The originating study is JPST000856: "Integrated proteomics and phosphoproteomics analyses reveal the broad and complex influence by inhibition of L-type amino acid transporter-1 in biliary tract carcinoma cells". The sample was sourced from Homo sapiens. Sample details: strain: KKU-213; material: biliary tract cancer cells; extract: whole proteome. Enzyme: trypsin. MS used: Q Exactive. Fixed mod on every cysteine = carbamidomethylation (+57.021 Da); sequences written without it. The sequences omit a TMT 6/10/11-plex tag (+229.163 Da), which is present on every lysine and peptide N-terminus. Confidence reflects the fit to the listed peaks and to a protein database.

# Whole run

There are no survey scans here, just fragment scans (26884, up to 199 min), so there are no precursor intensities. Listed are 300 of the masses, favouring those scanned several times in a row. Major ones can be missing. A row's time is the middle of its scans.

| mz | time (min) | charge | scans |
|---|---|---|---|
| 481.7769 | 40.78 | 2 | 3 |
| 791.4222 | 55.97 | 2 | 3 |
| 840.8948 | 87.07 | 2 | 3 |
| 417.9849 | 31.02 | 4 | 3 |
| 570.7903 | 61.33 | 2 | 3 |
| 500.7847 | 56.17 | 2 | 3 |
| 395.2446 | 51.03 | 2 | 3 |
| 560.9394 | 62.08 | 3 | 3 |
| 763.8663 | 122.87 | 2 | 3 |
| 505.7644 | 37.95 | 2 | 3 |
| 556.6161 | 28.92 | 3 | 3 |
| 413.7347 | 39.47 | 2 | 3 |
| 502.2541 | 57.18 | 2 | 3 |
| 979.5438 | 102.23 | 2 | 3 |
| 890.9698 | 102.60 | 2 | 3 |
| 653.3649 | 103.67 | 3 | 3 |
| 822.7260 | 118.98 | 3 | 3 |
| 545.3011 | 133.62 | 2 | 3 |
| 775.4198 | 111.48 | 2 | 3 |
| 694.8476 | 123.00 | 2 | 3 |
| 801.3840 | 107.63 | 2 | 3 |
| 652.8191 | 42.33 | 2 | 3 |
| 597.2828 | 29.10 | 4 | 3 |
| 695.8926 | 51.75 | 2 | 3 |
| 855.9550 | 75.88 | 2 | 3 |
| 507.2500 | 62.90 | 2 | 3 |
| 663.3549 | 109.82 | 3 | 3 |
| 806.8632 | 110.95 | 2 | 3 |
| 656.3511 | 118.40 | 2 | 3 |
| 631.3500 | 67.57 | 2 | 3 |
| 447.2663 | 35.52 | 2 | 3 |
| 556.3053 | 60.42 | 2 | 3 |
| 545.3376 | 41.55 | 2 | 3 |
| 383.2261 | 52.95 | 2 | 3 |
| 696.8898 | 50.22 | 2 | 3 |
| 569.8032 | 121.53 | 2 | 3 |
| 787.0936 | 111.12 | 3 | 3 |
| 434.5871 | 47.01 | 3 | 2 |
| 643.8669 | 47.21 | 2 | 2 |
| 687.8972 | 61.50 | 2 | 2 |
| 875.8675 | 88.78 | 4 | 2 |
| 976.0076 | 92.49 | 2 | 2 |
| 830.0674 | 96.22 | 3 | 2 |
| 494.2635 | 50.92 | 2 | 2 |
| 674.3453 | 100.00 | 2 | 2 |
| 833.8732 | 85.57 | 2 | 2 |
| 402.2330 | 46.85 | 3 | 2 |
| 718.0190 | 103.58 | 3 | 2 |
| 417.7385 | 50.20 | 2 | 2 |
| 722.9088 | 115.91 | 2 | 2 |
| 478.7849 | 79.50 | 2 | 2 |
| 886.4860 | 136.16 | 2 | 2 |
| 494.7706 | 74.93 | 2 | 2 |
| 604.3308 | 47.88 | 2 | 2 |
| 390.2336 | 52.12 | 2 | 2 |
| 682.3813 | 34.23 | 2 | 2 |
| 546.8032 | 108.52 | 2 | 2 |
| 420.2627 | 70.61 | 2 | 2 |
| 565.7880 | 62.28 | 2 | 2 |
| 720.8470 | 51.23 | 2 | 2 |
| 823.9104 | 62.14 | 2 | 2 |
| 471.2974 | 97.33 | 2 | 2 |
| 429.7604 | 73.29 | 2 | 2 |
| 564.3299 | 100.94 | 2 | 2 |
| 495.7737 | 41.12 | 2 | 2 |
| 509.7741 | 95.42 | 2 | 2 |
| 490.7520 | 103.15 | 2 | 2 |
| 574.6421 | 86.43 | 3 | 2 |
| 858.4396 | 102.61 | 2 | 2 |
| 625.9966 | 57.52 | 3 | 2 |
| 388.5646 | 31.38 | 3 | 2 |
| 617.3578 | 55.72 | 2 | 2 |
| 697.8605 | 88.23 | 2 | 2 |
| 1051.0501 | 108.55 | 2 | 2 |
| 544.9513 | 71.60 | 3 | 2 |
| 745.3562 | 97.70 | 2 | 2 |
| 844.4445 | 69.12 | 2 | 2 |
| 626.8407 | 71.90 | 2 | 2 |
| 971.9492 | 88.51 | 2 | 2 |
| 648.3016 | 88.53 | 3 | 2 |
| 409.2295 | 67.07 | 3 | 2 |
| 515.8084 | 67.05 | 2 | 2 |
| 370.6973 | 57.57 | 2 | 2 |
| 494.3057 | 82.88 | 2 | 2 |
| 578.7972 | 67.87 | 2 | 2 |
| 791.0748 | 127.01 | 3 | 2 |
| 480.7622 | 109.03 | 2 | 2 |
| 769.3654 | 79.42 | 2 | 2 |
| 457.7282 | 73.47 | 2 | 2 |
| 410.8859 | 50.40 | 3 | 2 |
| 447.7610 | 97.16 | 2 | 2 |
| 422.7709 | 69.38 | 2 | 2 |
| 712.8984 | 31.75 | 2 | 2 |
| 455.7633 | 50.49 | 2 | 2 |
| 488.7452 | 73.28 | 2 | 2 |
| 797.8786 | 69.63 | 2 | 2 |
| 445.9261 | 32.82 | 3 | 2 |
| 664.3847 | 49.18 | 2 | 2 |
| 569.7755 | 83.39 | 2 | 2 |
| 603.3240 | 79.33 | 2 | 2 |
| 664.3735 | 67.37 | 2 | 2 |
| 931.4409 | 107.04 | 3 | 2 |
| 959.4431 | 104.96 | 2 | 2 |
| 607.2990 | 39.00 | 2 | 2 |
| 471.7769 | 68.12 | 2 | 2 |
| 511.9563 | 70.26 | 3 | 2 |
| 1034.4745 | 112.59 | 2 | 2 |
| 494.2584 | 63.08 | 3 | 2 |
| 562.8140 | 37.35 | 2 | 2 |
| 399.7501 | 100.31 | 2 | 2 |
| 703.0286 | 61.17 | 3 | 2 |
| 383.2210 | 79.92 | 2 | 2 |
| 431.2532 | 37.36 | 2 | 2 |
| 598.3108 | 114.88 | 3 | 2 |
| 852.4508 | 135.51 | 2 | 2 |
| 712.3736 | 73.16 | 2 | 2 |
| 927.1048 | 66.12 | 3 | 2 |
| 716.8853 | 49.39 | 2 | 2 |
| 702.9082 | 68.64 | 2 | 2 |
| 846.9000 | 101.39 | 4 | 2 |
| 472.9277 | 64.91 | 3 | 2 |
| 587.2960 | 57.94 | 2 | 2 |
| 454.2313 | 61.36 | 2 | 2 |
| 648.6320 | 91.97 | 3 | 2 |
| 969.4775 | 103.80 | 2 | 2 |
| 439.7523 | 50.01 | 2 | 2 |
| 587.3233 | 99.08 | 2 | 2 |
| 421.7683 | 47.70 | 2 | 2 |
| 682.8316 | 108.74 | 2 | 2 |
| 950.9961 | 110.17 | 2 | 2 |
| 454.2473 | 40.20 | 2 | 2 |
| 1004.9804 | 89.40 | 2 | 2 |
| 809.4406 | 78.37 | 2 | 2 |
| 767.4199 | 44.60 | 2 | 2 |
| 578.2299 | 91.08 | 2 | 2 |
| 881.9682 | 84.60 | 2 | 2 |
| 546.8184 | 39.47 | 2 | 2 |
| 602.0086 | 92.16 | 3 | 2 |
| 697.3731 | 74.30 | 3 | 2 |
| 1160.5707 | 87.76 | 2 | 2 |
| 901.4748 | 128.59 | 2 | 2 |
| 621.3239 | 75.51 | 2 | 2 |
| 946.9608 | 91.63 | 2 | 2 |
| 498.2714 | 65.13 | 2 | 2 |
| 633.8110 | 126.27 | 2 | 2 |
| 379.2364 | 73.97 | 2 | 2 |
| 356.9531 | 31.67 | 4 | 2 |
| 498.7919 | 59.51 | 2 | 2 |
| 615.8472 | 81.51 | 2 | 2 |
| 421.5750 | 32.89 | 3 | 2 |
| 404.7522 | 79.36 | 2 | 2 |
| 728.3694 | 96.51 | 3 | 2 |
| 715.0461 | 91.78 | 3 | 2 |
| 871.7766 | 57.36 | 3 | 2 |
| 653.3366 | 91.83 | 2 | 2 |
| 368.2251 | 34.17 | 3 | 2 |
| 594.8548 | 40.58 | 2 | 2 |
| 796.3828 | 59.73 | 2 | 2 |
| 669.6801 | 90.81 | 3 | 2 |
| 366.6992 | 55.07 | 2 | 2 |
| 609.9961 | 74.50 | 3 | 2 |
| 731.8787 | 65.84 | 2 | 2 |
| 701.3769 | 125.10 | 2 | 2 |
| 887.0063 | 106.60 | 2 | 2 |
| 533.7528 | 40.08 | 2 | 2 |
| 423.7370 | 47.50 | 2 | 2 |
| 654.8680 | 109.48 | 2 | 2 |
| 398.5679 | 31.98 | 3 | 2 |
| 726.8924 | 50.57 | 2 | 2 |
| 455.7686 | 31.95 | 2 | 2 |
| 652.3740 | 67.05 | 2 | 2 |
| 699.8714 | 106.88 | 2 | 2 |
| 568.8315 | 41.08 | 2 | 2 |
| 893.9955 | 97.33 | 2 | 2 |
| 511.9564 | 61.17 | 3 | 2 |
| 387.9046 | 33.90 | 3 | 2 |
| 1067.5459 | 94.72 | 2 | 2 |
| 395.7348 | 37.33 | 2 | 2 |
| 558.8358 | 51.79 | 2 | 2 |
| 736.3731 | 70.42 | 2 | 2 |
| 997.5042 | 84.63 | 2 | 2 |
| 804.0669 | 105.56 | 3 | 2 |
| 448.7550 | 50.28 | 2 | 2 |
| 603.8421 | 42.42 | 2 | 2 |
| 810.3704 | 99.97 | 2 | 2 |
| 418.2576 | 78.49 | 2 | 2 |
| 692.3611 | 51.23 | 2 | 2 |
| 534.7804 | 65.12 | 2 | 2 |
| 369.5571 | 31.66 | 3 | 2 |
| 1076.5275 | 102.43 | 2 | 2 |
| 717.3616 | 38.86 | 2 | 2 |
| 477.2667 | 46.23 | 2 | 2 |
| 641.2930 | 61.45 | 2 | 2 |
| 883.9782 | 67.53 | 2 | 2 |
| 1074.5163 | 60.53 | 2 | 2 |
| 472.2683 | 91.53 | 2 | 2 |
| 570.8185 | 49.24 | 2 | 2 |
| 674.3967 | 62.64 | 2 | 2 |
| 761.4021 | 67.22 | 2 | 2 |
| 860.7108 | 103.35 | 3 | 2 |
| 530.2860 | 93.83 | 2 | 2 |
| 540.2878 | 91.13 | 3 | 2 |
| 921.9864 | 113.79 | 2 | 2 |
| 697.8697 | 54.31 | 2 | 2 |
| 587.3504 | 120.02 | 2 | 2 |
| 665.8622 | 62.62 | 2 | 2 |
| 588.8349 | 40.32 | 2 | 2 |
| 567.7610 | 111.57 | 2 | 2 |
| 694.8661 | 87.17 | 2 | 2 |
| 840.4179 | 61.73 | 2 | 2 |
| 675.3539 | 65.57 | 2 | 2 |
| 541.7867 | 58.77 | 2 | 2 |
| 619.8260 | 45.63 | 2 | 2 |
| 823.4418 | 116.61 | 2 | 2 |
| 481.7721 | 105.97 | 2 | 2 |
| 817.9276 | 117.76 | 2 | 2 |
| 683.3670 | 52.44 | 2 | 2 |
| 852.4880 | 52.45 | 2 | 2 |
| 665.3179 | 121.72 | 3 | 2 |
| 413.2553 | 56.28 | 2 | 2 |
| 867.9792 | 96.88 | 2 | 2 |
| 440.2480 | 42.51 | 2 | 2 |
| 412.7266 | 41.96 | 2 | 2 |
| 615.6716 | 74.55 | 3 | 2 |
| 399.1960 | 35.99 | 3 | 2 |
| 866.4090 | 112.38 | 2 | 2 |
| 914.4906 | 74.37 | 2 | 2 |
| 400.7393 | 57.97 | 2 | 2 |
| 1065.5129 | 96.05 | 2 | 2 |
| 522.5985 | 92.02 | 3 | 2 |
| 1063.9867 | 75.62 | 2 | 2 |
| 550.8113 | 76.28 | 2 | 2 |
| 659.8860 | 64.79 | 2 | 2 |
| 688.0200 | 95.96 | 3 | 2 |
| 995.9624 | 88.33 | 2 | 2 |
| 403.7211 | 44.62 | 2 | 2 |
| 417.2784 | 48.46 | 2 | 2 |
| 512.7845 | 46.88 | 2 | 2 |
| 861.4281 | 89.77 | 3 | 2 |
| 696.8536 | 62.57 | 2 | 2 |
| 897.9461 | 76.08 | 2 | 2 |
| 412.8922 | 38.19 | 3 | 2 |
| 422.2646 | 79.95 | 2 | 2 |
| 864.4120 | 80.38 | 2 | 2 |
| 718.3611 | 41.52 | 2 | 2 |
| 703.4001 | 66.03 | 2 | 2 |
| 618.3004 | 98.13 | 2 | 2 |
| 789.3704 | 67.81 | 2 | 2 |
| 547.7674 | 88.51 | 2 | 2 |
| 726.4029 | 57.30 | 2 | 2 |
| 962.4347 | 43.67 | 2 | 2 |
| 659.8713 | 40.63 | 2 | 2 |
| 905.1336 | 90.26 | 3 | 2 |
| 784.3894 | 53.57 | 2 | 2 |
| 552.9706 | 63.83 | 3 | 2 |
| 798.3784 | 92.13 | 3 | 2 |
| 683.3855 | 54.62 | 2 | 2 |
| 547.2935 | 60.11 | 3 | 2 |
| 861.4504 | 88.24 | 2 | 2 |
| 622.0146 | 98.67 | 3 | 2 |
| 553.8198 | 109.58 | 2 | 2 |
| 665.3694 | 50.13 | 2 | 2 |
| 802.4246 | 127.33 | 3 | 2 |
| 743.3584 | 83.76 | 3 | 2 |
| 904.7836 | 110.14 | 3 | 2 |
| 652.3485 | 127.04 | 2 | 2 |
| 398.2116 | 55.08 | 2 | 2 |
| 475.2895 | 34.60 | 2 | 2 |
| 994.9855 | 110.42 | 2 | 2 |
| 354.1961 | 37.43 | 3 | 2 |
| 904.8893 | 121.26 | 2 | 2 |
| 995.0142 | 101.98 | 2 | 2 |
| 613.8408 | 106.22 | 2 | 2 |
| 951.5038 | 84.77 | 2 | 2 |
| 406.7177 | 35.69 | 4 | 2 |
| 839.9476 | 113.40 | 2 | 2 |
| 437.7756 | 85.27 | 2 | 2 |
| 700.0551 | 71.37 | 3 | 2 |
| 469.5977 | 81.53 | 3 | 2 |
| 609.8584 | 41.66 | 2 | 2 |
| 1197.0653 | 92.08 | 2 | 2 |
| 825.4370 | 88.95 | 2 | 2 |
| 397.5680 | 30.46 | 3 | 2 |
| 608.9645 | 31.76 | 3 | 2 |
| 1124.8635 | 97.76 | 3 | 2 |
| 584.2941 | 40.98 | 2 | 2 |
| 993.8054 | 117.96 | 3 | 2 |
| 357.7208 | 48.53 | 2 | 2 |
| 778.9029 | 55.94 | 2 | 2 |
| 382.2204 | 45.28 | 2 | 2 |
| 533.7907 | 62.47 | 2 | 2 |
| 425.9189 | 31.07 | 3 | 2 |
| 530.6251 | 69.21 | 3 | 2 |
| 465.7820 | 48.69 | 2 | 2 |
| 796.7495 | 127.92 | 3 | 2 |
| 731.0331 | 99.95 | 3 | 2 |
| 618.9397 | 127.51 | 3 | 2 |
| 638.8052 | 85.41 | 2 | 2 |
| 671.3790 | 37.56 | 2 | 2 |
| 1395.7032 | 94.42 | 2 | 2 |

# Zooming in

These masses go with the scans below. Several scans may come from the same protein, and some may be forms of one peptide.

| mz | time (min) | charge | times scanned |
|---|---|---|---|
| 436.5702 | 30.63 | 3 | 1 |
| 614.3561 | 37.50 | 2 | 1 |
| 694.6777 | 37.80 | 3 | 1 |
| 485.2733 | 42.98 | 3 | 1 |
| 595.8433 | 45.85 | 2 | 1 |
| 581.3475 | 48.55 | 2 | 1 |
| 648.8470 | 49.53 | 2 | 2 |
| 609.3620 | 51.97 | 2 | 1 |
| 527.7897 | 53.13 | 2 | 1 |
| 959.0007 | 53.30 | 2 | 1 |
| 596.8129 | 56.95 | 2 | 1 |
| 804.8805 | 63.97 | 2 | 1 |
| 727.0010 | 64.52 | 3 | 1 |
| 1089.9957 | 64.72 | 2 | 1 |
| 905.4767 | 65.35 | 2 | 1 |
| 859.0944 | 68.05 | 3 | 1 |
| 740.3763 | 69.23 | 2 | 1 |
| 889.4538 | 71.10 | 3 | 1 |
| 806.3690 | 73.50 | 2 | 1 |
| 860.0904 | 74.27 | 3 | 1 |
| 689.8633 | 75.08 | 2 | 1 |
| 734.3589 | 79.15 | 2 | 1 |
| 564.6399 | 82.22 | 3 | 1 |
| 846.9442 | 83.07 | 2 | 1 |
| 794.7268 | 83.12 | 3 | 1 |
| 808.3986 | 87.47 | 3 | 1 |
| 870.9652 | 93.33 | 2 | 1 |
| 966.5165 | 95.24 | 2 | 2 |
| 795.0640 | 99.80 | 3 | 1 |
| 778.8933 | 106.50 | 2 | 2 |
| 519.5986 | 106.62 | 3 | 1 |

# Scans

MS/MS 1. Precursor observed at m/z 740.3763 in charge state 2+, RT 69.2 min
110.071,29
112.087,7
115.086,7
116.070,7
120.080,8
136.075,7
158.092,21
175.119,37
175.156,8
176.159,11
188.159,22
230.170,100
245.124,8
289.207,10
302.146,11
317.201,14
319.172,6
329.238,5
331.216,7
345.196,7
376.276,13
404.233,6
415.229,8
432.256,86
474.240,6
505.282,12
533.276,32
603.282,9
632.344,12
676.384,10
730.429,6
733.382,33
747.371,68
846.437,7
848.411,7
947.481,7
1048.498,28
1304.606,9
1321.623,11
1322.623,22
Hits:
- SSEVDVSDLGSR (confidence 0.99)
Peak annotations:
m/z 230.170: cleaved tag
m/z 432.256: y(4)
m/z 747.371: b(5)
m/z 175.119: y(1)
m/z 733.382: y(7)
m/z 533.276: b(3)
m/z 1048.498: b(8)
m/z 158.092: y(1)-NH3
m/z 317.201: b(1)
m/z 505.282: a(3)
m/z 632.344: b(4)
m/z 302.146: y(3)-NH3
m/z 289.207: a(1)
m/z 415.229: y(4)-NH3
m/z 245.124: y(2)-NH3
m/z 848.411: y(8)
m/z 846.437: b(6)
m/z 947.481: y(9)
m/z 112.087: imm. R-NH3
m/z 319.172: y(3)
m/z 404.233: b(2)
m/z 474.240: y(9)++

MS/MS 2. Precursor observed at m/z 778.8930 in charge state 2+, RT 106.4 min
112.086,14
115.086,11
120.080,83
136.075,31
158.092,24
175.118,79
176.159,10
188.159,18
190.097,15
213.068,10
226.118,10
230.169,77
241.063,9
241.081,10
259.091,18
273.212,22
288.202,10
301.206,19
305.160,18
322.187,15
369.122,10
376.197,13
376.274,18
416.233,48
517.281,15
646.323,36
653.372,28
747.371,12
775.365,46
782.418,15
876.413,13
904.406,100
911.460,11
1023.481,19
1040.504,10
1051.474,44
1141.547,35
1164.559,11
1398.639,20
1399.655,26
Hits:
- ADTEEEFLAFR (confidence 0.99)
Peak annotations:
m/z 904.406: b(6)
m/z 120.080: imm. F
m/z 175.118: y(1)
m/z 230.169: cleaved tag
m/z 416.233: b(2)
m/z 775.365: b(5)
m/z 1051.474: b(7)
m/z 646.323: b(4)
m/z 1141.547: y(9)
m/z 653.372: y(5)
m/z 158.092: y(1)-NH3
m/z 273.212: a(1)
m/z 1023.481: y(8)-NH3
m/z 301.206: b(1)
m/z 259.091: int. EE
m/z 305.160: y(2)-NH3
m/z 517.281: b(3)
m/z 322.187: y(2)
m/z 782.418: y(6)
m/z 112.086: imm. R-NH3
m/z 376.197: y(3)-NH3
m/z 876.413: a(6)
m/z 747.371: a(5)
m/z 1164.559: b(8)
m/z 911.460: y(7)
m/z 1040.504: y(8)
m/z 241.081: int. EE-H2O

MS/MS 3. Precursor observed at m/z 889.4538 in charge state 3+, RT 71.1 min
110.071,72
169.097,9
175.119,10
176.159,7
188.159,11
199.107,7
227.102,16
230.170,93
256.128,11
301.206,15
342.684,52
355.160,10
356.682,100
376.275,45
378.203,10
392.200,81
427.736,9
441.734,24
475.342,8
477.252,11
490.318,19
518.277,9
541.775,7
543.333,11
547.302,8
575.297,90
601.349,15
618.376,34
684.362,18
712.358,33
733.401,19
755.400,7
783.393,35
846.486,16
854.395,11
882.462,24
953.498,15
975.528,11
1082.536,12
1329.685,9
Hits:
- SGGSGHAVAEPASPEQELDQNK (confidence 0.99)
Peak annotations:
m/z 356.682: b(6)++
m/z 230.170: cleaved tag
m/z 575.297: b(5)
m/z 392.200: b(7)++
m/z 110.071: imm. H
m/z 376.275: y(1)
m/z 783.393: b(7)
m/z 618.376: y(3)
m/z 712.358: b(6)
m/z 441.734: b(8)++
m/z 882.462: b(8)
m/z 490.318: y(2)
m/z 733.401: y(4)
m/z 684.362: a(6)
m/z 846.486: y(5)
m/z 227.102: int. EP
m/z 601.349: y(3)-NH3
m/z 953.498: b(9)
m/z 1082.536: b(10)
m/z 477.252: b(9)++
m/z 975.528: y(6)
m/z 256.128: int. PAS
m/z 355.160: int. PEQ
m/z 518.277: b(4)
m/z 1329.685: y(9)
m/z 169.097: int. PA
m/z 547.302: a(5)
m/z 541.775: b(10)++
m/z 199.107: int. EP-CO
m/z 755.400: a(7)

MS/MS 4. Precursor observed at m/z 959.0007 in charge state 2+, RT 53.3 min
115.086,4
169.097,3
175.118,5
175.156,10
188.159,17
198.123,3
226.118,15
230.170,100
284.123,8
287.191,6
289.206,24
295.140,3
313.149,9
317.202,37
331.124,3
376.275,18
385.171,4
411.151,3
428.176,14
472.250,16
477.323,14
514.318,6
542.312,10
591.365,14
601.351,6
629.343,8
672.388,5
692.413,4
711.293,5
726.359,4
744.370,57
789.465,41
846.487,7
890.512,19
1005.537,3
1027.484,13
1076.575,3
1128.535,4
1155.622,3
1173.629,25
Hits:
- SPQSDPADTPTNTK (confidence 0.99)
Peak annotations:
m/z 230.170: cleaved tag
m/z 744.370: b(5)
m/z 789.465: y(5)
m/z 317.202: b(1)
m/z 1173.629: y(9)
m/z 289.206: a(1)
m/z 890.512: y(6)
m/z 376.275: y(1)
m/z 226.118: int. PQ
m/z 477.323: y(2)
m/z 591.365: y(3)
m/z 428.176: int. PQSD
m/z 1027.484: b(8)
m/z 542.312: b(3)
m/z 313.149: int. PQS
m/z 629.343: b(4)
m/z 284.123: int. DPA
m/z 514.318: a(3)
m/z 601.351: a(4)
m/z 692.413: y(4)
m/z 1128.535: b(9)
m/z 726.359: b(5)-H2O
m/z 385.171: int. PADT
m/z 1155.622: y(9)-H2O
m/z 198.123: int. PQ-CO
m/z 169.097: int. PA
m/z 331.124: int. QSD
m/z 1076.575: y(8)
m/z 295.140: int. PQS-H2O
m/z 1005.537: y(7)

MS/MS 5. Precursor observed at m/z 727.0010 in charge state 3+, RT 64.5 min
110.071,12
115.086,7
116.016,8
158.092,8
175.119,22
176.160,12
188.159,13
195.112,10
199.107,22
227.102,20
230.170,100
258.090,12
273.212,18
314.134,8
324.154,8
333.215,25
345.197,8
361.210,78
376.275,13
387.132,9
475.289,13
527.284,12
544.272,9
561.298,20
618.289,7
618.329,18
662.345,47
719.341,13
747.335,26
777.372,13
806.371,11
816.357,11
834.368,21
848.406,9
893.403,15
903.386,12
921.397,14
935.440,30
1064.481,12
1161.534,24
Hits:
- MPCESSPPESADTPTSTR (confidence 0.99)
Peak annotations:
m/z 230.170: cleaved tag
m/z 361.210: b(1)
m/z 662.345: y(6)
m/z 935.440: y(9)
m/z 747.335: b(4)
m/z 333.215: a(1)
m/z 1161.534: y(11)
m/z 199.107: int. TP
m/z 175.119: y(1)
m/z 834.368: b(5)
m/z 227.102: int. PE
m/z 561.298: y(5)
m/z 893.403: a(6)
m/z 921.397: b(6)
m/z 719.341: a(4)
m/z 777.372: y(7)
m/z 1064.481: y(10)
m/z 903.386: b(6)-H2O
m/z 258.090: int. PC
m/z 806.371: a(5)
m/z 816.357: b(5)-H2O
m/z 195.112: int. PP
m/z 544.272: y(5)-NH3
m/z 848.406: y(8)
m/z 387.132: int. PCE
m/z 158.092: y(1)-NH3
m/z 314.134: int. PES
m/z 324.154: int. PPE
m/z 618.289: b(3)

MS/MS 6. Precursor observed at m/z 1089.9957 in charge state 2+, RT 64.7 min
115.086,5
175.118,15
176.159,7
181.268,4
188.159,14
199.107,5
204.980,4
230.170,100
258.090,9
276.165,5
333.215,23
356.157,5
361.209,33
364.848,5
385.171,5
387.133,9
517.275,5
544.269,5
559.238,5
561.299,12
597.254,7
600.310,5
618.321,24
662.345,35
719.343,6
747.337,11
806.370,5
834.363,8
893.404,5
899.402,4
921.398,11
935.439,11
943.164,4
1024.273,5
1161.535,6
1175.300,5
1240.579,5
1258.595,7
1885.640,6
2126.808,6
Same neutral mass as scan 5, in a different charge state and at about the same time. Recurring here: that scan's b(4), b(5), b(6), y(1), y(5), y(6), y(9) and y(11).
Hits:
- MPCESSPPESADTPTSTR (confidence 0.99)
Peak annotations:
m/z 230.170: cleaved tag
m/z 662.345: y(6)
m/z 361.209: b(1)
m/z 333.215: a(1)
m/z 175.118: y(1)
m/z 561.299: y(5)
m/z 747.337: b(4)
m/z 921.398: b(6)
m/z 935.439: y(9)
m/z 387.133: int. PCE
m/z 258.090: int. PC
m/z 834.363: b(5)
m/z 597.254: int. PPESAD
m/z 1258.595: y(12)
m/z 1161.535: y(11)
m/z 719.343: a(4)
m/z 276.165: y(2)
m/z 1240.579: y(12)-H2O
m/z 385.171: int. PESA
m/z 806.370: a(5)
m/z 893.404: a(6)
m/z 199.107: int. TP
m/z 544.269: y(5)-NH3

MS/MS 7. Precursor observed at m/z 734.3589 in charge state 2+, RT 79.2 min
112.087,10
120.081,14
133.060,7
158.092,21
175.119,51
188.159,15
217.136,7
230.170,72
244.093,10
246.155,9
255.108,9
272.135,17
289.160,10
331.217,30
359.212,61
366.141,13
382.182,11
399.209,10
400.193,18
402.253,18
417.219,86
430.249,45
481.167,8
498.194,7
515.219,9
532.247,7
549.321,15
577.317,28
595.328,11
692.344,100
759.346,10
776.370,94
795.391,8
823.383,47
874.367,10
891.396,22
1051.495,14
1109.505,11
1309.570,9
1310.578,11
Hits:
- EAFN[Deamidated]MIDQNR (confidence 0.99)
Peak annotations:
m/z 692.344: b(4)
m/z 776.370: y(6)
m/z 417.219: y(3)
m/z 230.170: cleaved tag
m/z 359.212: b(1)
m/z 175.119: y(1)
m/z 823.383: b(5)
m/z 430.249: b(2)
m/z 331.217: a(1)
m/z 577.317: b(3)
m/z 891.396: y(7)
m/z 158.092: y(1)-NH3
m/z 402.253: a(2)
m/z 400.193: y(3)-NH3
m/z 272.135: y(2)-NH3
m/z 549.321: a(3)
m/z 1051.495: b(7)
m/z 120.081: imm. F
m/z 1109.505: y(9)
m/z 399.209: y(3)-H2O
m/z 112.087: imm. R-NH3
m/z 874.367: y(7)-NH3
m/z 244.093: int. DQ
m/z 289.160: y(2)
m/z 759.346: y(6)-NH3
m/z 515.219: y(4)-NH3
m/z 795.391: a(5)
m/z 532.247: y(4)

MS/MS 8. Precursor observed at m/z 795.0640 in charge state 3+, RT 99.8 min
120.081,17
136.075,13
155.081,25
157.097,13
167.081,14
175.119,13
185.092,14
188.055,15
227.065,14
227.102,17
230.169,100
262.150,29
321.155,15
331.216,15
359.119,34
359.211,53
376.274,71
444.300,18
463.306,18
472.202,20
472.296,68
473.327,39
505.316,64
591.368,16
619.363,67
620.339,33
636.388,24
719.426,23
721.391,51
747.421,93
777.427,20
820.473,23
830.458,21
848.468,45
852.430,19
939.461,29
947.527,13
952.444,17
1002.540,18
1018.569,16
Hits:
- ELFQTPGPSEESMTDEK (confidence 0.99)
Peak annotations:
m/z 230.169: cleaved tag
m/z 747.421: b(4)
m/z 376.274: y(1)
m/z 472.296: b(2)
m/z 619.363: b(3)
m/z 505.316: y(2)
m/z 359.211: b(1)
m/z 721.391: y(4)
m/z 848.468: b(5)
m/z 620.339: y(3)
m/z 939.461: y(6)
m/z 155.081: int. PG
m/z 820.473: a(5)
m/z 719.426: a(4)
m/z 830.458: b(5)-H2O
m/z 852.430: y(5)
m/z 444.300: a(2)
m/z 1002.540: b(7)
m/z 120.081: imm. F
m/z 591.368: a(3)
m/z 331.216: a(1)
m/z 185.092: int. PS
m/z 167.081: int. PS-H2O
m/z 157.097: int. PS-CO

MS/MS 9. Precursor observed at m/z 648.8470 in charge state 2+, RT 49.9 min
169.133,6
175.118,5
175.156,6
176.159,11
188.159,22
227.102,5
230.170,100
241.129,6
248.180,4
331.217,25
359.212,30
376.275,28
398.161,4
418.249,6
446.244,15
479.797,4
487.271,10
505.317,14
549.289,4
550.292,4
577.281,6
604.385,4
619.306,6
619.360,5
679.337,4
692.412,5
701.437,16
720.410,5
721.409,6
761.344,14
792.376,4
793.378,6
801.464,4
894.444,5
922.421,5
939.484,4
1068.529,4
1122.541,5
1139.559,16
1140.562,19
Hits:
- ESMTNEK (confidence 0.99)
Peak annotations:
m/z 230.170: cleaved tag
m/z 359.212: b(1)
m/z 376.275: y(1)
m/z 331.217: a(1)
m/z 446.244: b(2)
m/z 505.317: y(2)
m/z 577.281: b(3)
m/z 418.249: a(2)
m/z 720.410: y(4)
m/z 619.360: y(3)
m/z 792.376: b(5)
m/z 549.289: a(3)

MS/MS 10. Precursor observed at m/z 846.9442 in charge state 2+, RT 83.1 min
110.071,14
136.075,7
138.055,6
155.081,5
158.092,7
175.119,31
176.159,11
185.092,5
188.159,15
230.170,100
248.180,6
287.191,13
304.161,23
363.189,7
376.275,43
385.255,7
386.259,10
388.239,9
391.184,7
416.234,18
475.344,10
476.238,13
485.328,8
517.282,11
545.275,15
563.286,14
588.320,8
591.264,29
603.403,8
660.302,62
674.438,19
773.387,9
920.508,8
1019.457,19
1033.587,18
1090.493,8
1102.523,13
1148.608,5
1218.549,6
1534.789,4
Hits:
- GEEN[Deamidated]LMDAQVK (confidence 0.99)
Peak annotations:
m/z 230.170: cleaved tag
m/z 660.302: b(4)
m/z 376.275: y(1)
m/z 1019.457: b(7)
m/z 674.438: y(4)
m/z 416.234: b(2)
m/z 1033.587: y(7)
m/z 545.275: b(3)
m/z 287.191: b(1)
m/z 517.282: a(3)
m/z 475.344: y(2)
m/z 773.387: b(5)
m/z 388.239: a(2)
m/z 1090.493: b(8)
m/z 603.403: y(3)
m/z 920.508: y(6)
m/z 1218.549: b(9)
m/z 1148.608: y(8)

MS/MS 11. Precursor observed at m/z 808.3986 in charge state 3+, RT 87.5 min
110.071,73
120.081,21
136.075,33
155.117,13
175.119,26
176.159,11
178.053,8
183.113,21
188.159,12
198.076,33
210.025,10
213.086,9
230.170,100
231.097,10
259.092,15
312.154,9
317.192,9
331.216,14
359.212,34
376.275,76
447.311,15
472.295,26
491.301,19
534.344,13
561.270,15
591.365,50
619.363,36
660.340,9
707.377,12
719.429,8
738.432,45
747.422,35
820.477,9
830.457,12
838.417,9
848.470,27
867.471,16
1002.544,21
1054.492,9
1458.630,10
Hits:
- ELFQTPGHTEESMTDDK (confidence 0.99)
Peak annotations:
m/z 230.170: cleaved tag
m/z 376.275: y(1)
m/z 110.071: imm. H
m/z 591.365: a(3)
m/z 619.363: b(3)
m/z 747.422: b(4)
m/z 359.212: b(1)
m/z 848.470: b(5)
m/z 472.295: b(2)
m/z 120.081: imm. F
m/z 1002.544: b(7)
m/z 491.301: y(2)
m/z 259.092: int. EE
m/z 331.216: a(1)
m/z 830.457: b(5)-H2O
m/z 707.377: y(4)
m/z 231.097: int. TE
m/z 213.086: int. TE-H2O
m/z 820.477: a(5)
m/z 1054.492: y(7)
m/z 838.417: y(5)
m/z 719.429: a(4)

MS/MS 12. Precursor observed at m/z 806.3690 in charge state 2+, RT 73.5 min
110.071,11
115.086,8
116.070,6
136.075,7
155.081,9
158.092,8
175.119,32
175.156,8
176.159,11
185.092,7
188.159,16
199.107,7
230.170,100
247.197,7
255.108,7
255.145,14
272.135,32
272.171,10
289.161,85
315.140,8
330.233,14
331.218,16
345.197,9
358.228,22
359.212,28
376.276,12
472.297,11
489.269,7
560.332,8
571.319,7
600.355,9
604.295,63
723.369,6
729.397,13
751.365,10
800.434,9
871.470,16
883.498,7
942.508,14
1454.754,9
Hits:
- QMDFPGESSN[Deamidated]NR (confidence 0.98)
Peak annotations:
m/z 230.170: cleaved tag
m/z 289.161: y(2)
m/z 604.295: b(3)
m/z 272.135: y(2)-NH3
m/z 175.119: y(1)
m/z 358.228: b(1)
m/z 330.233: a(1)
m/z 751.365: b(4)
m/z 155.081: int. PG
m/z 158.092: y(1)-NH3
m/z 489.269: b(2)
m/z 723.369: a(4)

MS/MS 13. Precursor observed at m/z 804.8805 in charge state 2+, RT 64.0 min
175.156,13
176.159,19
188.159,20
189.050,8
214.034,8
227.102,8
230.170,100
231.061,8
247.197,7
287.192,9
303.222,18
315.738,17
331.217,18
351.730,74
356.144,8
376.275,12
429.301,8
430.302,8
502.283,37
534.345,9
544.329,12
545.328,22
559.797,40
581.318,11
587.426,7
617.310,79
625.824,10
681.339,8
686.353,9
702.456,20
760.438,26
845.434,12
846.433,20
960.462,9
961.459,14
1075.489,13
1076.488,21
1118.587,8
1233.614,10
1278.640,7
Hits:
- KDWDDDQND (confidence 0.75)
- anything else (confidence 0.25)
Peak annotations:
m/z 230.170: cleaved tag
m/z 617.310: b(6)++
m/z 559.797: b(5)++
m/z 502.283: b(4)++
m/z 702.456: b(2)
m/z 1233.614: b(6)
m/z 231.061: y(2)-NH3
m/z 1118.587: b(5)
m/z 681.339: b(7)++
m/z 587.426: b(1)

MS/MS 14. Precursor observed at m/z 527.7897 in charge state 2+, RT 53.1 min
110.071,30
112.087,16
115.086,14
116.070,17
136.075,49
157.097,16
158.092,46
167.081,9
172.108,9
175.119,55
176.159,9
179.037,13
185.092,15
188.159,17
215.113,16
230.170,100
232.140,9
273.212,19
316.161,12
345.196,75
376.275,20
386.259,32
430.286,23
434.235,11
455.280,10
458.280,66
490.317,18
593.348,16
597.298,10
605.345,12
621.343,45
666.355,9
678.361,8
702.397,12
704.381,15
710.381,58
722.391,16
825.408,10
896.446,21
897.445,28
Hits:
- DLYTTGR (confidence 0.99)
Peak annotations:
m/z 230.170: cleaved tag
m/z 345.196: b(1)
m/z 458.280: b(2)
m/z 710.381: y(6)
m/z 175.119: y(1)
m/z 136.075: imm. Y
m/z 158.092: y(1)-NH3
m/z 621.343: b(3)
m/z 430.286: a(2)
m/z 593.348: a(3)
m/z 215.113: y(2)-NH3
m/z 112.087: imm. R-NH3
m/z 722.391: b(4)
m/z 704.381: b(4)-H2O
m/z 316.161: y(3)-NH3
m/z 434.235: y(4)
m/z 597.298: y(5)
m/z 232.140: y(2)

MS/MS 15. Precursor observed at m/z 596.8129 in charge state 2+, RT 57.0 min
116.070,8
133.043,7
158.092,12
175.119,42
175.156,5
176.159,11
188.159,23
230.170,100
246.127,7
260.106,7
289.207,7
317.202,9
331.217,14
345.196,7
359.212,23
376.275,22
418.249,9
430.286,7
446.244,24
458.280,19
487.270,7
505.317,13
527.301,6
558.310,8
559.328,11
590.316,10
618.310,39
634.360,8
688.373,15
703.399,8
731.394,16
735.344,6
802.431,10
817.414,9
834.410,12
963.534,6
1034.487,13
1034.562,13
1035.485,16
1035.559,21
Hits:
- EVCLASER (confidence 0.99)
Peak annotations:
m/z 230.170: cleaved tag
m/z 175.119: y(1)
m/z 618.310: b(3)
m/z 359.212: b(1)
m/z 458.280: b(2)
m/z 731.394: b(4)
m/z 331.217: a(1)
m/z 834.410: y(7)
m/z 158.092: y(1)-NH3
m/z 802.431: b(5)
m/z 590.316: a(3)
m/z 703.399: a(4)
m/z 133.043: imm. C(cam)
m/z 430.286: a(2)
m/z 735.344: y(6)

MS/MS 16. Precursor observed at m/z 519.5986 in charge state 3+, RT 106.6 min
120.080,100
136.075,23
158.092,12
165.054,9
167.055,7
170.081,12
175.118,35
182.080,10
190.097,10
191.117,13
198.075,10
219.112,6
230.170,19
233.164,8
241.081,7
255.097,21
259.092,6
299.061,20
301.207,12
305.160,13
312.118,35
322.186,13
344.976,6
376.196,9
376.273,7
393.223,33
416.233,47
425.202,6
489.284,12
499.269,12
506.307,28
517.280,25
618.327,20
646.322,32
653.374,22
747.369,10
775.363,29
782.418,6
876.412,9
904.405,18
The same neutral mass as scan 2, in a different charge state and at about the same time. Shared peaks include scan 2's b(3), b(4), b(5), b(6), y(1), y(2), y(5) and y(6).
Hits:
- ADTEEEFLAFR (confidence 0.99)
Peak annotations:
m/z 120.080: imm. F
m/z 416.233: b(2)
m/z 175.118: y(1)
m/z 393.223: y(3)
m/z 646.322: b(4)
m/z 775.363: b(5)
m/z 506.307: y(4)
m/z 517.280: b(3)
m/z 653.374: y(5)
m/z 618.327: a(4)
m/z 230.170: cleaved tag
m/z 904.405: b(6)
m/z 305.160: y(2)-NH3
m/z 322.186: y(2)
m/z 191.117: int. AF-CO
m/z 158.092: y(1)-NH3
m/z 499.269: b(3)-H2O
m/z 489.284: a(3)
m/z 301.207: b(1)
m/z 747.369: a(5)
m/z 876.412: a(6)
m/z 376.196: y(3)-NH3
m/z 241.081: int. EE-H2O
m/z 219.112: int. AF
m/z 782.418: y(6)
m/z 259.092: int. EE

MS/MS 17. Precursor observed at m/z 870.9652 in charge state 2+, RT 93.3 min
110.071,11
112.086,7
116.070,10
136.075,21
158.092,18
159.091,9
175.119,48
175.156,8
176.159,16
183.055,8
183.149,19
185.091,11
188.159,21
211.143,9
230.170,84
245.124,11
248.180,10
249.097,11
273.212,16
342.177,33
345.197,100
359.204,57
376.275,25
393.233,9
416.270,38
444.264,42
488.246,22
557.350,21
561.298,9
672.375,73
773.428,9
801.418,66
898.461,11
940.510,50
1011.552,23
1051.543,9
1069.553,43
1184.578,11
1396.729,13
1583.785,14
Hits:
- DVIDEPIIEEPSR (confidence 0.99)
Peak annotations:
m/z 345.197: b(1)
m/z 230.170: cleaved tag
m/z 672.375: b(4)
m/z 801.418: b(5)
m/z 359.204: y(3)
m/z 940.510: y(8)
m/z 175.119: y(1)
m/z 1069.553: y(9)
m/z 444.264: b(2)
m/z 416.270: a(2)
m/z 342.177: y(3)-NH3
m/z 1011.552: b(7)
m/z 488.246: y(4)
m/z 557.350: b(3)
m/z 183.149: int. PI-CO
m/z 158.092: y(1)-NH3
m/z 1396.729: y(12)
m/z 1184.578: y(10)
m/z 245.124: y(2)-NH3
m/z 185.091: int. PS
m/z 1051.543: y(9)-H2O
m/z 211.143: int. PI
m/z 773.428: a(5)
m/z 112.086: imm. R-NH3

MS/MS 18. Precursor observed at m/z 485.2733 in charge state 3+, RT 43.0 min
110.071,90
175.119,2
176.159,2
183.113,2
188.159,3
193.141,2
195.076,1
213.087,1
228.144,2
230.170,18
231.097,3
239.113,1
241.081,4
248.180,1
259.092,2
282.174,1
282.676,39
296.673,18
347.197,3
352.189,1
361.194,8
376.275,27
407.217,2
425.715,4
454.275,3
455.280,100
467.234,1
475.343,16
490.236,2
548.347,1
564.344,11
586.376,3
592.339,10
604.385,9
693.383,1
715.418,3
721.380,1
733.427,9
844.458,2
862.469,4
Hits:
- AIECFEVK (confidence 0.35)
- anything else (confidence 0.65)
Peak annotations:
m/z 376.275: y(1)
m/z 230.170: cleaved tag
m/z 475.343: y(2)
m/z 604.385: y(3)
m/z 586.376: y(3)-H2O

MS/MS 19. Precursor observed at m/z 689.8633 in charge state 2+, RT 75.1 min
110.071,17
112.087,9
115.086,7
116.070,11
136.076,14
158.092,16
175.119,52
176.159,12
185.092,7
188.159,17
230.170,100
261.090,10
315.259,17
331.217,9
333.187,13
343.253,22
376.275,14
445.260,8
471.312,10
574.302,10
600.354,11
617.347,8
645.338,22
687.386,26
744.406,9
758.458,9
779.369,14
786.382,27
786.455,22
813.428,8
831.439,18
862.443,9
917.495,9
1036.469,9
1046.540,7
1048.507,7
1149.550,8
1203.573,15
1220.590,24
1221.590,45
Hits:
- LQESVMEASR (confidence 0.95)
Peak annotations:
m/z 230.170: cleaved tag
m/z 175.119: y(1)
m/z 687.386: b(4)
m/z 786.455: b(5)
m/z 343.253: b(1)
m/z 315.259: a(1)
m/z 158.092: y(1)-NH3
m/z 779.369: y(7)
m/z 333.187: y(3)
m/z 600.354: b(3)
m/z 471.312: b(2)
m/z 917.495: b(6)
m/z 1036.469: y(9)
m/z 112.087: imm. R-NH3
m/z 758.458: a(5)
m/z 1046.540: b(7)

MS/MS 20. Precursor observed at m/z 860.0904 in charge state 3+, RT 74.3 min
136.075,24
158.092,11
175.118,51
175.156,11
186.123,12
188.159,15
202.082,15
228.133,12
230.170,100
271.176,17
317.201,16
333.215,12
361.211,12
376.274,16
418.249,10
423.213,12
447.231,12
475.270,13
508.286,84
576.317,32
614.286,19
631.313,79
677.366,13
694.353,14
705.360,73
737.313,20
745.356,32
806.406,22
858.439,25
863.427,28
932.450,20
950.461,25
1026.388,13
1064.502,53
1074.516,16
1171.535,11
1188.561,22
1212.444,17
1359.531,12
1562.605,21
Hits:
- STGTETGSNINVNSELNPSTGNR (confidence 0.99)
Peak annotations:
m/z 230.170: cleaved tag
m/z 631.313: y(6)
m/z 705.360: b(5)
m/z 1064.502: b(9)
m/z 175.118: y(1)
m/z 576.317: b(4)
m/z 745.356: y(7)
m/z 863.427: b(7)
m/z 858.439: y(8)
m/z 950.461: b(8)
m/z 806.406: b(6)
m/z 1188.561: y(11)
m/z 932.450: b(8)-H2O
m/z 614.286: y(6)-NH3
m/z 1074.516: y(10)
m/z 317.201: b(1)
m/z 202.082: int. SN
m/z 677.366: a(5)
m/z 475.270: b(3)
m/z 228.133: int. NI
m/z 447.231: y(4)
m/z 158.092: y(1)-NH3
m/z 1171.535: y(11)-NH3
m/z 418.249: b(2)

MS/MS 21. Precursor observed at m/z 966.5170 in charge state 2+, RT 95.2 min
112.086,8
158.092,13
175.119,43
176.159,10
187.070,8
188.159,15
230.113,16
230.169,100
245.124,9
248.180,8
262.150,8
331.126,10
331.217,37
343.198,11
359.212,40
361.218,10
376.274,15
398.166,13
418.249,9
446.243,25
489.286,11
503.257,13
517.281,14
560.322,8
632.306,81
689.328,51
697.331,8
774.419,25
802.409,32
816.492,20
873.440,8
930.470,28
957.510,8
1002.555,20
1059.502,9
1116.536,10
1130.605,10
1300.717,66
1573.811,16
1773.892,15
Hits:
- ESADGLQGETQLLVSR (confidence 0.99)
Peak annotations:
m/z 230.169: cleaved tag
m/z 632.306: b(4)
m/z 1300.717: y(12)
m/z 689.328: b(5)
m/z 175.119: y(1)
m/z 359.212: b(1)
m/z 331.217: a(1)
m/z 802.409: b(6)
m/z 930.470: b(7)
m/z 446.243: b(2)
m/z 774.419: a(6)
m/z 816.492: y(7)
m/z 1002.555: y(9)
m/z 230.113: int. TQ
m/z 1573.811: y(15)
m/z 517.281: b(3)
m/z 158.092: y(1)-NH3
m/z 343.198: int. TQL
m/z 489.286: a(3)
m/z 331.126: int. SADG
m/z 361.218: y(3)
m/z 1116.536: b(9)
m/z 1130.605: y(10)
m/z 245.124: y(2)-NH3
m/z 418.249: a(2)
m/z 112.086: imm. R-NH3
m/z 187.070: int. AD
m/z 262.150: y(2)
m/z 957.510: parent-H2O++

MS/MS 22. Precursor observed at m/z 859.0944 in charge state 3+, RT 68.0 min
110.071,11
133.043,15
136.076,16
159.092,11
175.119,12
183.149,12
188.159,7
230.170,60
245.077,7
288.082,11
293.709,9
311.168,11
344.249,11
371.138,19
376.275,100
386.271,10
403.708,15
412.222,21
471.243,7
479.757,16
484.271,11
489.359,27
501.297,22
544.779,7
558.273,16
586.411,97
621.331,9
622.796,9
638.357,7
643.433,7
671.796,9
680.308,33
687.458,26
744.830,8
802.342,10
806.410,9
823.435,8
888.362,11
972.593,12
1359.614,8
Hits:
- RDHANYEEDENGDITPIK as its M+1 isotope (confidence 0.90)
Peak annotations:
m/z 376.275: y(1)
m/z 586.411: y(3)
m/z 230.170: cleaved tag
m/z 680.308: b(9)++
m/z 489.359: y(2)
m/z 687.458: y(4)
m/z 501.297: b(2)
m/z 412.222: b(5)++
m/z 558.273: b(7)++
m/z 136.076: imm. Y
m/z 403.708: b(5)-NH3++
m/z 972.593: y(7)
m/z 110.071: imm. H
m/z 484.271: b(2)-NH3
m/z 311.168: b(3)-NH3++
m/z 386.271: b(1)
m/z 621.331: b(3)-NH3
m/z 806.410: b(5)-NH3
m/z 671.796: b(9)-NH3++
m/z 622.796: b(8)++
m/z 293.709: y(3)++
m/z 823.435: b(5)
m/z 1359.614: b(9)
m/z 744.830: b(10)++
m/z 638.357: b(3)
m/z 245.077: int. ED

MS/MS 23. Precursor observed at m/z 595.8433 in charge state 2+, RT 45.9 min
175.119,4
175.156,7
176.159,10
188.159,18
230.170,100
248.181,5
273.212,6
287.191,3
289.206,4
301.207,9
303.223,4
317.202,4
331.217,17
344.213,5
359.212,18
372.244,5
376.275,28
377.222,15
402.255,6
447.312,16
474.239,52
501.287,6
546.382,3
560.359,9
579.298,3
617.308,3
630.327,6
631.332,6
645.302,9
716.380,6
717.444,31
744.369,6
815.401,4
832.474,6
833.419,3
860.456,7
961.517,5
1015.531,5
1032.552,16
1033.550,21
Hits:
- EN[Deamidated]GNVAK (confidence 0.99)
Peak annotations:
m/z 230.170: cleaved tag
m/z 474.239: b(2)
m/z 717.444: y(5)
m/z 376.275: y(1)
m/z 359.212: b(1)
m/z 331.217: a(1)
m/z 447.312: y(2)
m/z 645.302: b(4)
m/z 832.474: y(6)
m/z 744.369: b(5)
m/z 716.380: a(5)
m/z 815.401: b(6)
m/z 617.308: a(4)
m/z 546.382: y(3)

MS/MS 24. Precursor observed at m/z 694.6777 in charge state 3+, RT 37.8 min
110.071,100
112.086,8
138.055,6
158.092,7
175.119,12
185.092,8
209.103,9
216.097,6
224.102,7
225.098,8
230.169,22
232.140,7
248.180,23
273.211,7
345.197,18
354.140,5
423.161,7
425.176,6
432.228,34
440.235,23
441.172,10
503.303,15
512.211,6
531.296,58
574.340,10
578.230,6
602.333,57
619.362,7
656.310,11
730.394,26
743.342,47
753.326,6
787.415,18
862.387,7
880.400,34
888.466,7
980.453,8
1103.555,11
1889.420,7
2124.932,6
Hits:
- DSVAQGTTNVHSSEHAGR (confidence 0.99)
Peak annotations:
m/z 110.071: imm. H
m/z 531.296: b(3)
m/z 602.333: b(4)
m/z 743.342: y(7)
m/z 432.228: b(2)
m/z 880.400: y(8)
m/z 730.394: b(5)
m/z 440.235: y(4)
m/z 230.169: cleaved tag
m/z 787.415: b(6)
m/z 345.197: b(1)
m/z 503.303: a(3)
m/z 175.119: y(1)
m/z 656.310: y(6)
m/z 1103.555: b(9)
m/z 441.172: int. HSSE
m/z 574.340: a(4)
m/z 209.103: int. HA
m/z 225.098: int. HS
m/z 112.086: imm. R-NH3
m/z 862.387: y(8)-H2O
m/z 232.140: y(2)
m/z 888.466: b(7)
m/z 158.092: y(1)-NH3
m/z 425.176: int. SEHA
m/z 216.097: int. TN
m/z 354.140: int. SEH

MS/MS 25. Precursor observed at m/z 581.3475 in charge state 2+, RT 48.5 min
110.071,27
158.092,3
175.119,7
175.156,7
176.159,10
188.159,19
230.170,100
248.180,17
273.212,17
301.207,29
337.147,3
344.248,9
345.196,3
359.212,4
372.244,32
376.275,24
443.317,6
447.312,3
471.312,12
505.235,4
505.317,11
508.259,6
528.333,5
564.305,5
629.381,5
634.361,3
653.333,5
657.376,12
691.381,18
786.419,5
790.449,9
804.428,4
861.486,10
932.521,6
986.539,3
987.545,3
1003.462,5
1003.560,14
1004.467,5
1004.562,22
Hits:
- AAVGEEK (confidence 0.99)
Peak annotations:
m/z 230.170: cleaved tag
m/z 372.244: b(2)
m/z 301.207: b(1)
m/z 376.275: y(1)
m/z 691.381: y(4)
m/z 273.212: a(1)
m/z 471.312: b(3)
m/z 657.376: b(5)
m/z 505.317: y(2)
m/z 861.486: y(6)
m/z 344.248: a(2)
m/z 790.449: y(5)
m/z 443.317: a(3)
m/z 629.381: a(5)
m/z 786.419: b(6)
m/z 528.333: b(4)
m/z 634.361: y(3)

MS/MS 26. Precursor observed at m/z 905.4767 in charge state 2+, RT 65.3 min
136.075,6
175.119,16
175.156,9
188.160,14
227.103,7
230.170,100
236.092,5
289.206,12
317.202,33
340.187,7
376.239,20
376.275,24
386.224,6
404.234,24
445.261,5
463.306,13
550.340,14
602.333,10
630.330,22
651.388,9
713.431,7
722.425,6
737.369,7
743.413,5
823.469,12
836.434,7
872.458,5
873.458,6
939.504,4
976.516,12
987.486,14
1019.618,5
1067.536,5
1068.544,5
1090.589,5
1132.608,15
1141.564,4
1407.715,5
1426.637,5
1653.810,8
Hits:
- SSPELEDTATSSK (confidence 0.99)
Peak annotations:
m/z 230.170: cleaved tag
m/z 317.202: b(1)
m/z 376.275: y(1)
m/z 404.234: b(2)
m/z 630.330: b(4)
m/z 376.239: a(2)
m/z 987.486: b(7)
m/z 550.340: y(3)
m/z 463.306: y(2)
m/z 289.206: a(1)
m/z 823.469: y(6)
m/z 602.333: a(4)
m/z 651.388: y(4)
m/z 227.103: int. PE
m/z 340.187: int. PEL
m/z 386.224: b(2)-H2O
m/z 722.425: y(5)
m/z 1068.544: y(8) 13C
m/z 872.458: b(6)
m/z 1067.536: y(8)
m/z 743.413: b(5)
m/z 1141.564: b(9)-H2O

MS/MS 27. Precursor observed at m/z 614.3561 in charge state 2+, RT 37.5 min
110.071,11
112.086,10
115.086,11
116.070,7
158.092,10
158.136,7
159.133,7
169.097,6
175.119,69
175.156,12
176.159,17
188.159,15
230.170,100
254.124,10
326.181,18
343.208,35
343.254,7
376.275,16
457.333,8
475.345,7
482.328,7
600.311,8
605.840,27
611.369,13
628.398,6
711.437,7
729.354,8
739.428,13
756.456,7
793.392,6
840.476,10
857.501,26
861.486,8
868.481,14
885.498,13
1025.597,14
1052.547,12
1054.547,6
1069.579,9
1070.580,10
Hits:
- IREQEPAR (confidence 0.99)
Peak annotations:
m/z 230.170: cleaved tag
m/z 175.119: y(1)
m/z 343.208: y(3)
m/z 605.840: parent-NH3++
m/z 857.501: a(5)
m/z 326.181: y(3)-NH3
m/z 885.498: b(5)
m/z 739.428: b(4)-NH3
m/z 611.369: b(3)-NH3
m/z 112.086: imm. R-NH3
m/z 158.092: y(1)-NH3
m/z 729.354: y(6)
m/z 600.311: y(5)
m/z 482.328: b(2)-NH3
m/z 343.254: b(1)
m/z 756.456: b(4)
m/z 628.398: b(3)
m/z 169.097: int. PA

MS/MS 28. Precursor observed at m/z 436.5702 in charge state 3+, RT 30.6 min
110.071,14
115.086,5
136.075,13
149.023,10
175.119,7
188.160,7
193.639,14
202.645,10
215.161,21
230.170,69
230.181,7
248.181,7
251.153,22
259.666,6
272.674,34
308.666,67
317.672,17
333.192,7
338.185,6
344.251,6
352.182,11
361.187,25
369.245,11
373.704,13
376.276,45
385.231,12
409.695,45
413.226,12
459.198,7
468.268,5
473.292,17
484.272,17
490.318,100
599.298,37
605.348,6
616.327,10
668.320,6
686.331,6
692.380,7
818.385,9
Hits:
- RDDSN[Deamidated]NK (confidence 0.99)
Peak annotations:
m/z 490.318: y(2)
m/z 230.170: cleaved tag
m/z 308.666: b(3)++
m/z 409.695: b(5)++
m/z 376.276: y(1)
m/z 599.298: b(3)-NH3
m/z 251.153: b(2)++
m/z 484.272: b(2)-NH3
m/z 473.292: y(2)-NH3
m/z 193.639: b(1)++
m/z 352.182: b(4)++
m/z 616.327: b(3)
m/z 818.385: b(5)
m/z 692.380: y(4)
m/z 605.348: y(3)
m/z 686.331: b(4)-NH3

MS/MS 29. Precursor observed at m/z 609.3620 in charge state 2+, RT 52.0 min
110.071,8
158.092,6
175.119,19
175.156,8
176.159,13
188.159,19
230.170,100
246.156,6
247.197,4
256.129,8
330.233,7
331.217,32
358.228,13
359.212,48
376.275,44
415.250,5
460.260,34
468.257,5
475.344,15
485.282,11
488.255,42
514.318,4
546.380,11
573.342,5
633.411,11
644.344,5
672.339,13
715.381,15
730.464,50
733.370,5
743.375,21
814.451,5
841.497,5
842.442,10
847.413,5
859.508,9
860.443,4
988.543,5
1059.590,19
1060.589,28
Hits:
- EEPSAVK (confidence 0.99)
Peak annotations:
m/z 230.170: cleaved tag
m/z 730.464: y(5)
m/z 359.212: b(1)
m/z 376.275: y(1)
m/z 488.255: b(2)
m/z 460.260: a(2)
m/z 331.217: a(1)
m/z 743.375: b(5)
m/z 475.344: y(2)
m/z 715.381: a(5)
m/z 672.339: b(4)
m/z 633.411: y(4)
m/z 546.380: y(3)
m/z 842.442: b(6)
m/z 859.508: y(6)
m/z 256.129: int. PSA
m/z 644.344: a(4)
m/z 841.497: y(6)-H2O
m/z 814.451: a(6)

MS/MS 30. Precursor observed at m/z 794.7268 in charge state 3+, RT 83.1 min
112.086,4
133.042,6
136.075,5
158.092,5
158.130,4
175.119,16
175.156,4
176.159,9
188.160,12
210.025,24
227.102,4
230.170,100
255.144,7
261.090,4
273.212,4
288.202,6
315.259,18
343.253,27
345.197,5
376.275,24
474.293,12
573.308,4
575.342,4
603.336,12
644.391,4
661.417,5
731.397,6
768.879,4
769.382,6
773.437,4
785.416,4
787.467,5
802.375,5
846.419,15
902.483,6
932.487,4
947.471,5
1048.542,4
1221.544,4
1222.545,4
Hits:
- LMEQDTCNLEEEERK (confidence 0.99)
Peak annotations:
m/z 230.170: cleaved tag
m/z 343.253: b(1)
m/z 376.275: y(1)
m/z 315.259: a(1)
m/z 846.419: b(5)
m/z 474.293: b(2)
m/z 603.336: b(3)
m/z 902.483: y(5)-NH3
m/z 133.042: imm. C(cam)
m/z 769.382: y(10)++ 13C
m/z 731.397: b(4)
m/z 661.417: y(3)
m/z 947.471: b(6)
m/z 768.879: y(10)++
m/z 112.086: imm. R-NH3
m/z 1048.542: y(6)
m/z 575.342: a(3)
m/z 773.437: y(4)-NH3
m/z 644.391: y(3)-NH3
m/z 1222.545: b(8) 13C
m/z 1221.544: b(8)

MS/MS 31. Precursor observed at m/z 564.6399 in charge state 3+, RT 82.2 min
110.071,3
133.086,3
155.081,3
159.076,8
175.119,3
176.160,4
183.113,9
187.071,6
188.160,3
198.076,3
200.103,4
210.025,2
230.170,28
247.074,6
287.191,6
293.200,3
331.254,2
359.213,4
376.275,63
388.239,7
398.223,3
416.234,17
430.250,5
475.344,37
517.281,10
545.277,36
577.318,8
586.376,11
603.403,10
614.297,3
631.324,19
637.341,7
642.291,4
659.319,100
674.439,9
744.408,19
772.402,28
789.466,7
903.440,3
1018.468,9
Against scan 10, this peptide measures about 0.98 Da lighter. Shared peaks include scan 10's b(1), b(2), b(3), y(1), y(2), y(3) and y(4). Shifted by that mass: that scan's b(4) to 659.319, b(5) to 772.402, b(7) to 1018.468.
Hits:
- GEENLMDAQVK (confidence 0.99)
Peak annotations:
m/z 659.319: b(4)
m/z 376.275: y(1)
m/z 475.344: y(2)
m/z 545.277: b(3)
m/z 230.170: cleaved tag
m/z 772.402: b(5)
m/z 744.408: a(5)
m/z 631.324: a(4)
m/z 416.234: b(2)
m/z 586.376: y(3)-NH3
m/z 517.281: a(3)
m/z 603.403: y(3)
m/z 1018.468: b(7)
m/z 674.439: y(4)
m/z 159.076: int. DA-CO
m/z 789.466: y(5)
m/z 388.239: a(2)
m/z 247.074: int. MD
m/z 287.191: b(1)
m/z 187.071: int. DA
m/z 200.103: int. AQ
m/z 642.291: b(4)-NH3
m/z 903.440: b(6)
m/z 398.223: b(2)-H2O

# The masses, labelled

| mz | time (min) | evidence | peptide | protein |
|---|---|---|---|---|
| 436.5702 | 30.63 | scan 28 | RDDSN[Deamidated]NK | ZNF638 |
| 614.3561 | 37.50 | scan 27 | IREQEPAR | MKI67 |
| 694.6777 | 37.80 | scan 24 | DSVAQGTTNVHSSEHAGR | MKI67 |
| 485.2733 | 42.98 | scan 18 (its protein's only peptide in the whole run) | AIECFEVK (only a guess) | UNC5A, if the peptide is right (rests on one peptide) |
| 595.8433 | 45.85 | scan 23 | EN[Deamidated]GNVAK | MKI67 |
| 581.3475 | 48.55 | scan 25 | AAVGEEK | MKI67 |
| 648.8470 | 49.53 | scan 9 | ESMTNEK | MKI67 |
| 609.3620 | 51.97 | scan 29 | EEPSAVK | MKI67 |
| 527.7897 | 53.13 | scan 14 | DLYTTGR | MKI67 |
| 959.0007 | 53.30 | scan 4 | SPQSDPADTPTNTK | MKI67 |
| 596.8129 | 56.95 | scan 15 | EVCLASER | MSH6 |
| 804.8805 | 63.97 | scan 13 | KDWDDDQND (uncertain) | CCT8, if the peptide is right |
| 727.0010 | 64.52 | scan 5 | MPCESSPPESADTPTSTR | MKI67 |
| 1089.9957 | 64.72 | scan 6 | MPCESSPPESADTPTSTR | MKI67 |
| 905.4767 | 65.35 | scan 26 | SSPELEDTATSSK | MKI67 |
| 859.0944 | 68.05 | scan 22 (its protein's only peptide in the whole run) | RDHANYEEDENGDITPIK as its M+1 isotope | MPHOSPH6 (rests on one peptide) |
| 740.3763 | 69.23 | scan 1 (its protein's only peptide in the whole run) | SSEVDVSDLGSR | SIGIRR (rests on one peptide) |
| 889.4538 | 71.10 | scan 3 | SGGSGHAVAEPASPEQELDQNK | MKI67 |
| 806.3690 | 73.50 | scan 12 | QMDFPGESSN[Deamidated]NR | ZNF638 |
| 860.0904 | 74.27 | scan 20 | STGTETGSNINVNSELNPSTGNR | PDS5A |
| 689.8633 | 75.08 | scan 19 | LQESVMEASR | RAD21 |
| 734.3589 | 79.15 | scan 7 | EAFN[Deamidated]MIDQNR | MYL12A (or a close relative) |
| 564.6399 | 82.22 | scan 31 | GEENLMDAQVK | CCT8 |
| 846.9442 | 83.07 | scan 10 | GEEN[Deamidated]LMDAQVK | CCT8 |
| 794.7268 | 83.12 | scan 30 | LMEQDTCNLEEEERK | SMC5 |
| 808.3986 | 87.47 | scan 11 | ELFQTPGHTEESMTDDK | MKI67 |
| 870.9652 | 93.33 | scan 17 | DVIDEPIIEEPSR | RAD21 |
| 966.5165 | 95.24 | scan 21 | ESADGLQGETQLLVSR | MKI67 |
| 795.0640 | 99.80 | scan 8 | ELFQTPGPSEESMTDEK | MKI67 |
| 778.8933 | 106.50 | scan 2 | ADTEEEFLAFR | MKI67 |
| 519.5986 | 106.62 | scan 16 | ADTEEEFLAFR | MKI67 |

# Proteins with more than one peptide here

- Scans 2, 3, 4, 5, 6, 8, 9, 11, 14, 16, 21, 23, 24, 25, 26, 27 and 29: 15 peptides of Proliferation marker protein Ki-67 (MKI67, P46013). These scans cover residues 115-122, 173-190, 275-290, 296-317, 365-371, 837-843, 1107-1123, 1371-1388, 1725-1731, 1762-1772, 1861-1874, 1909-1915, 1959-1975, 2735-2741 and 2827-2839 of its 3256 residues.
- Scans 12 and 28: 2 peptides of Zinc finger protein 638 (ZNF638, Q14966). These scans cover residues 271-282 and 1502-1508 of its 1978 residues.
- Scans 17 and 19: 2 peptides of Double-strand-break repair protein rad21 homolog (RAD21, O60216). These scans cover residues 438-460 of its 631 residues.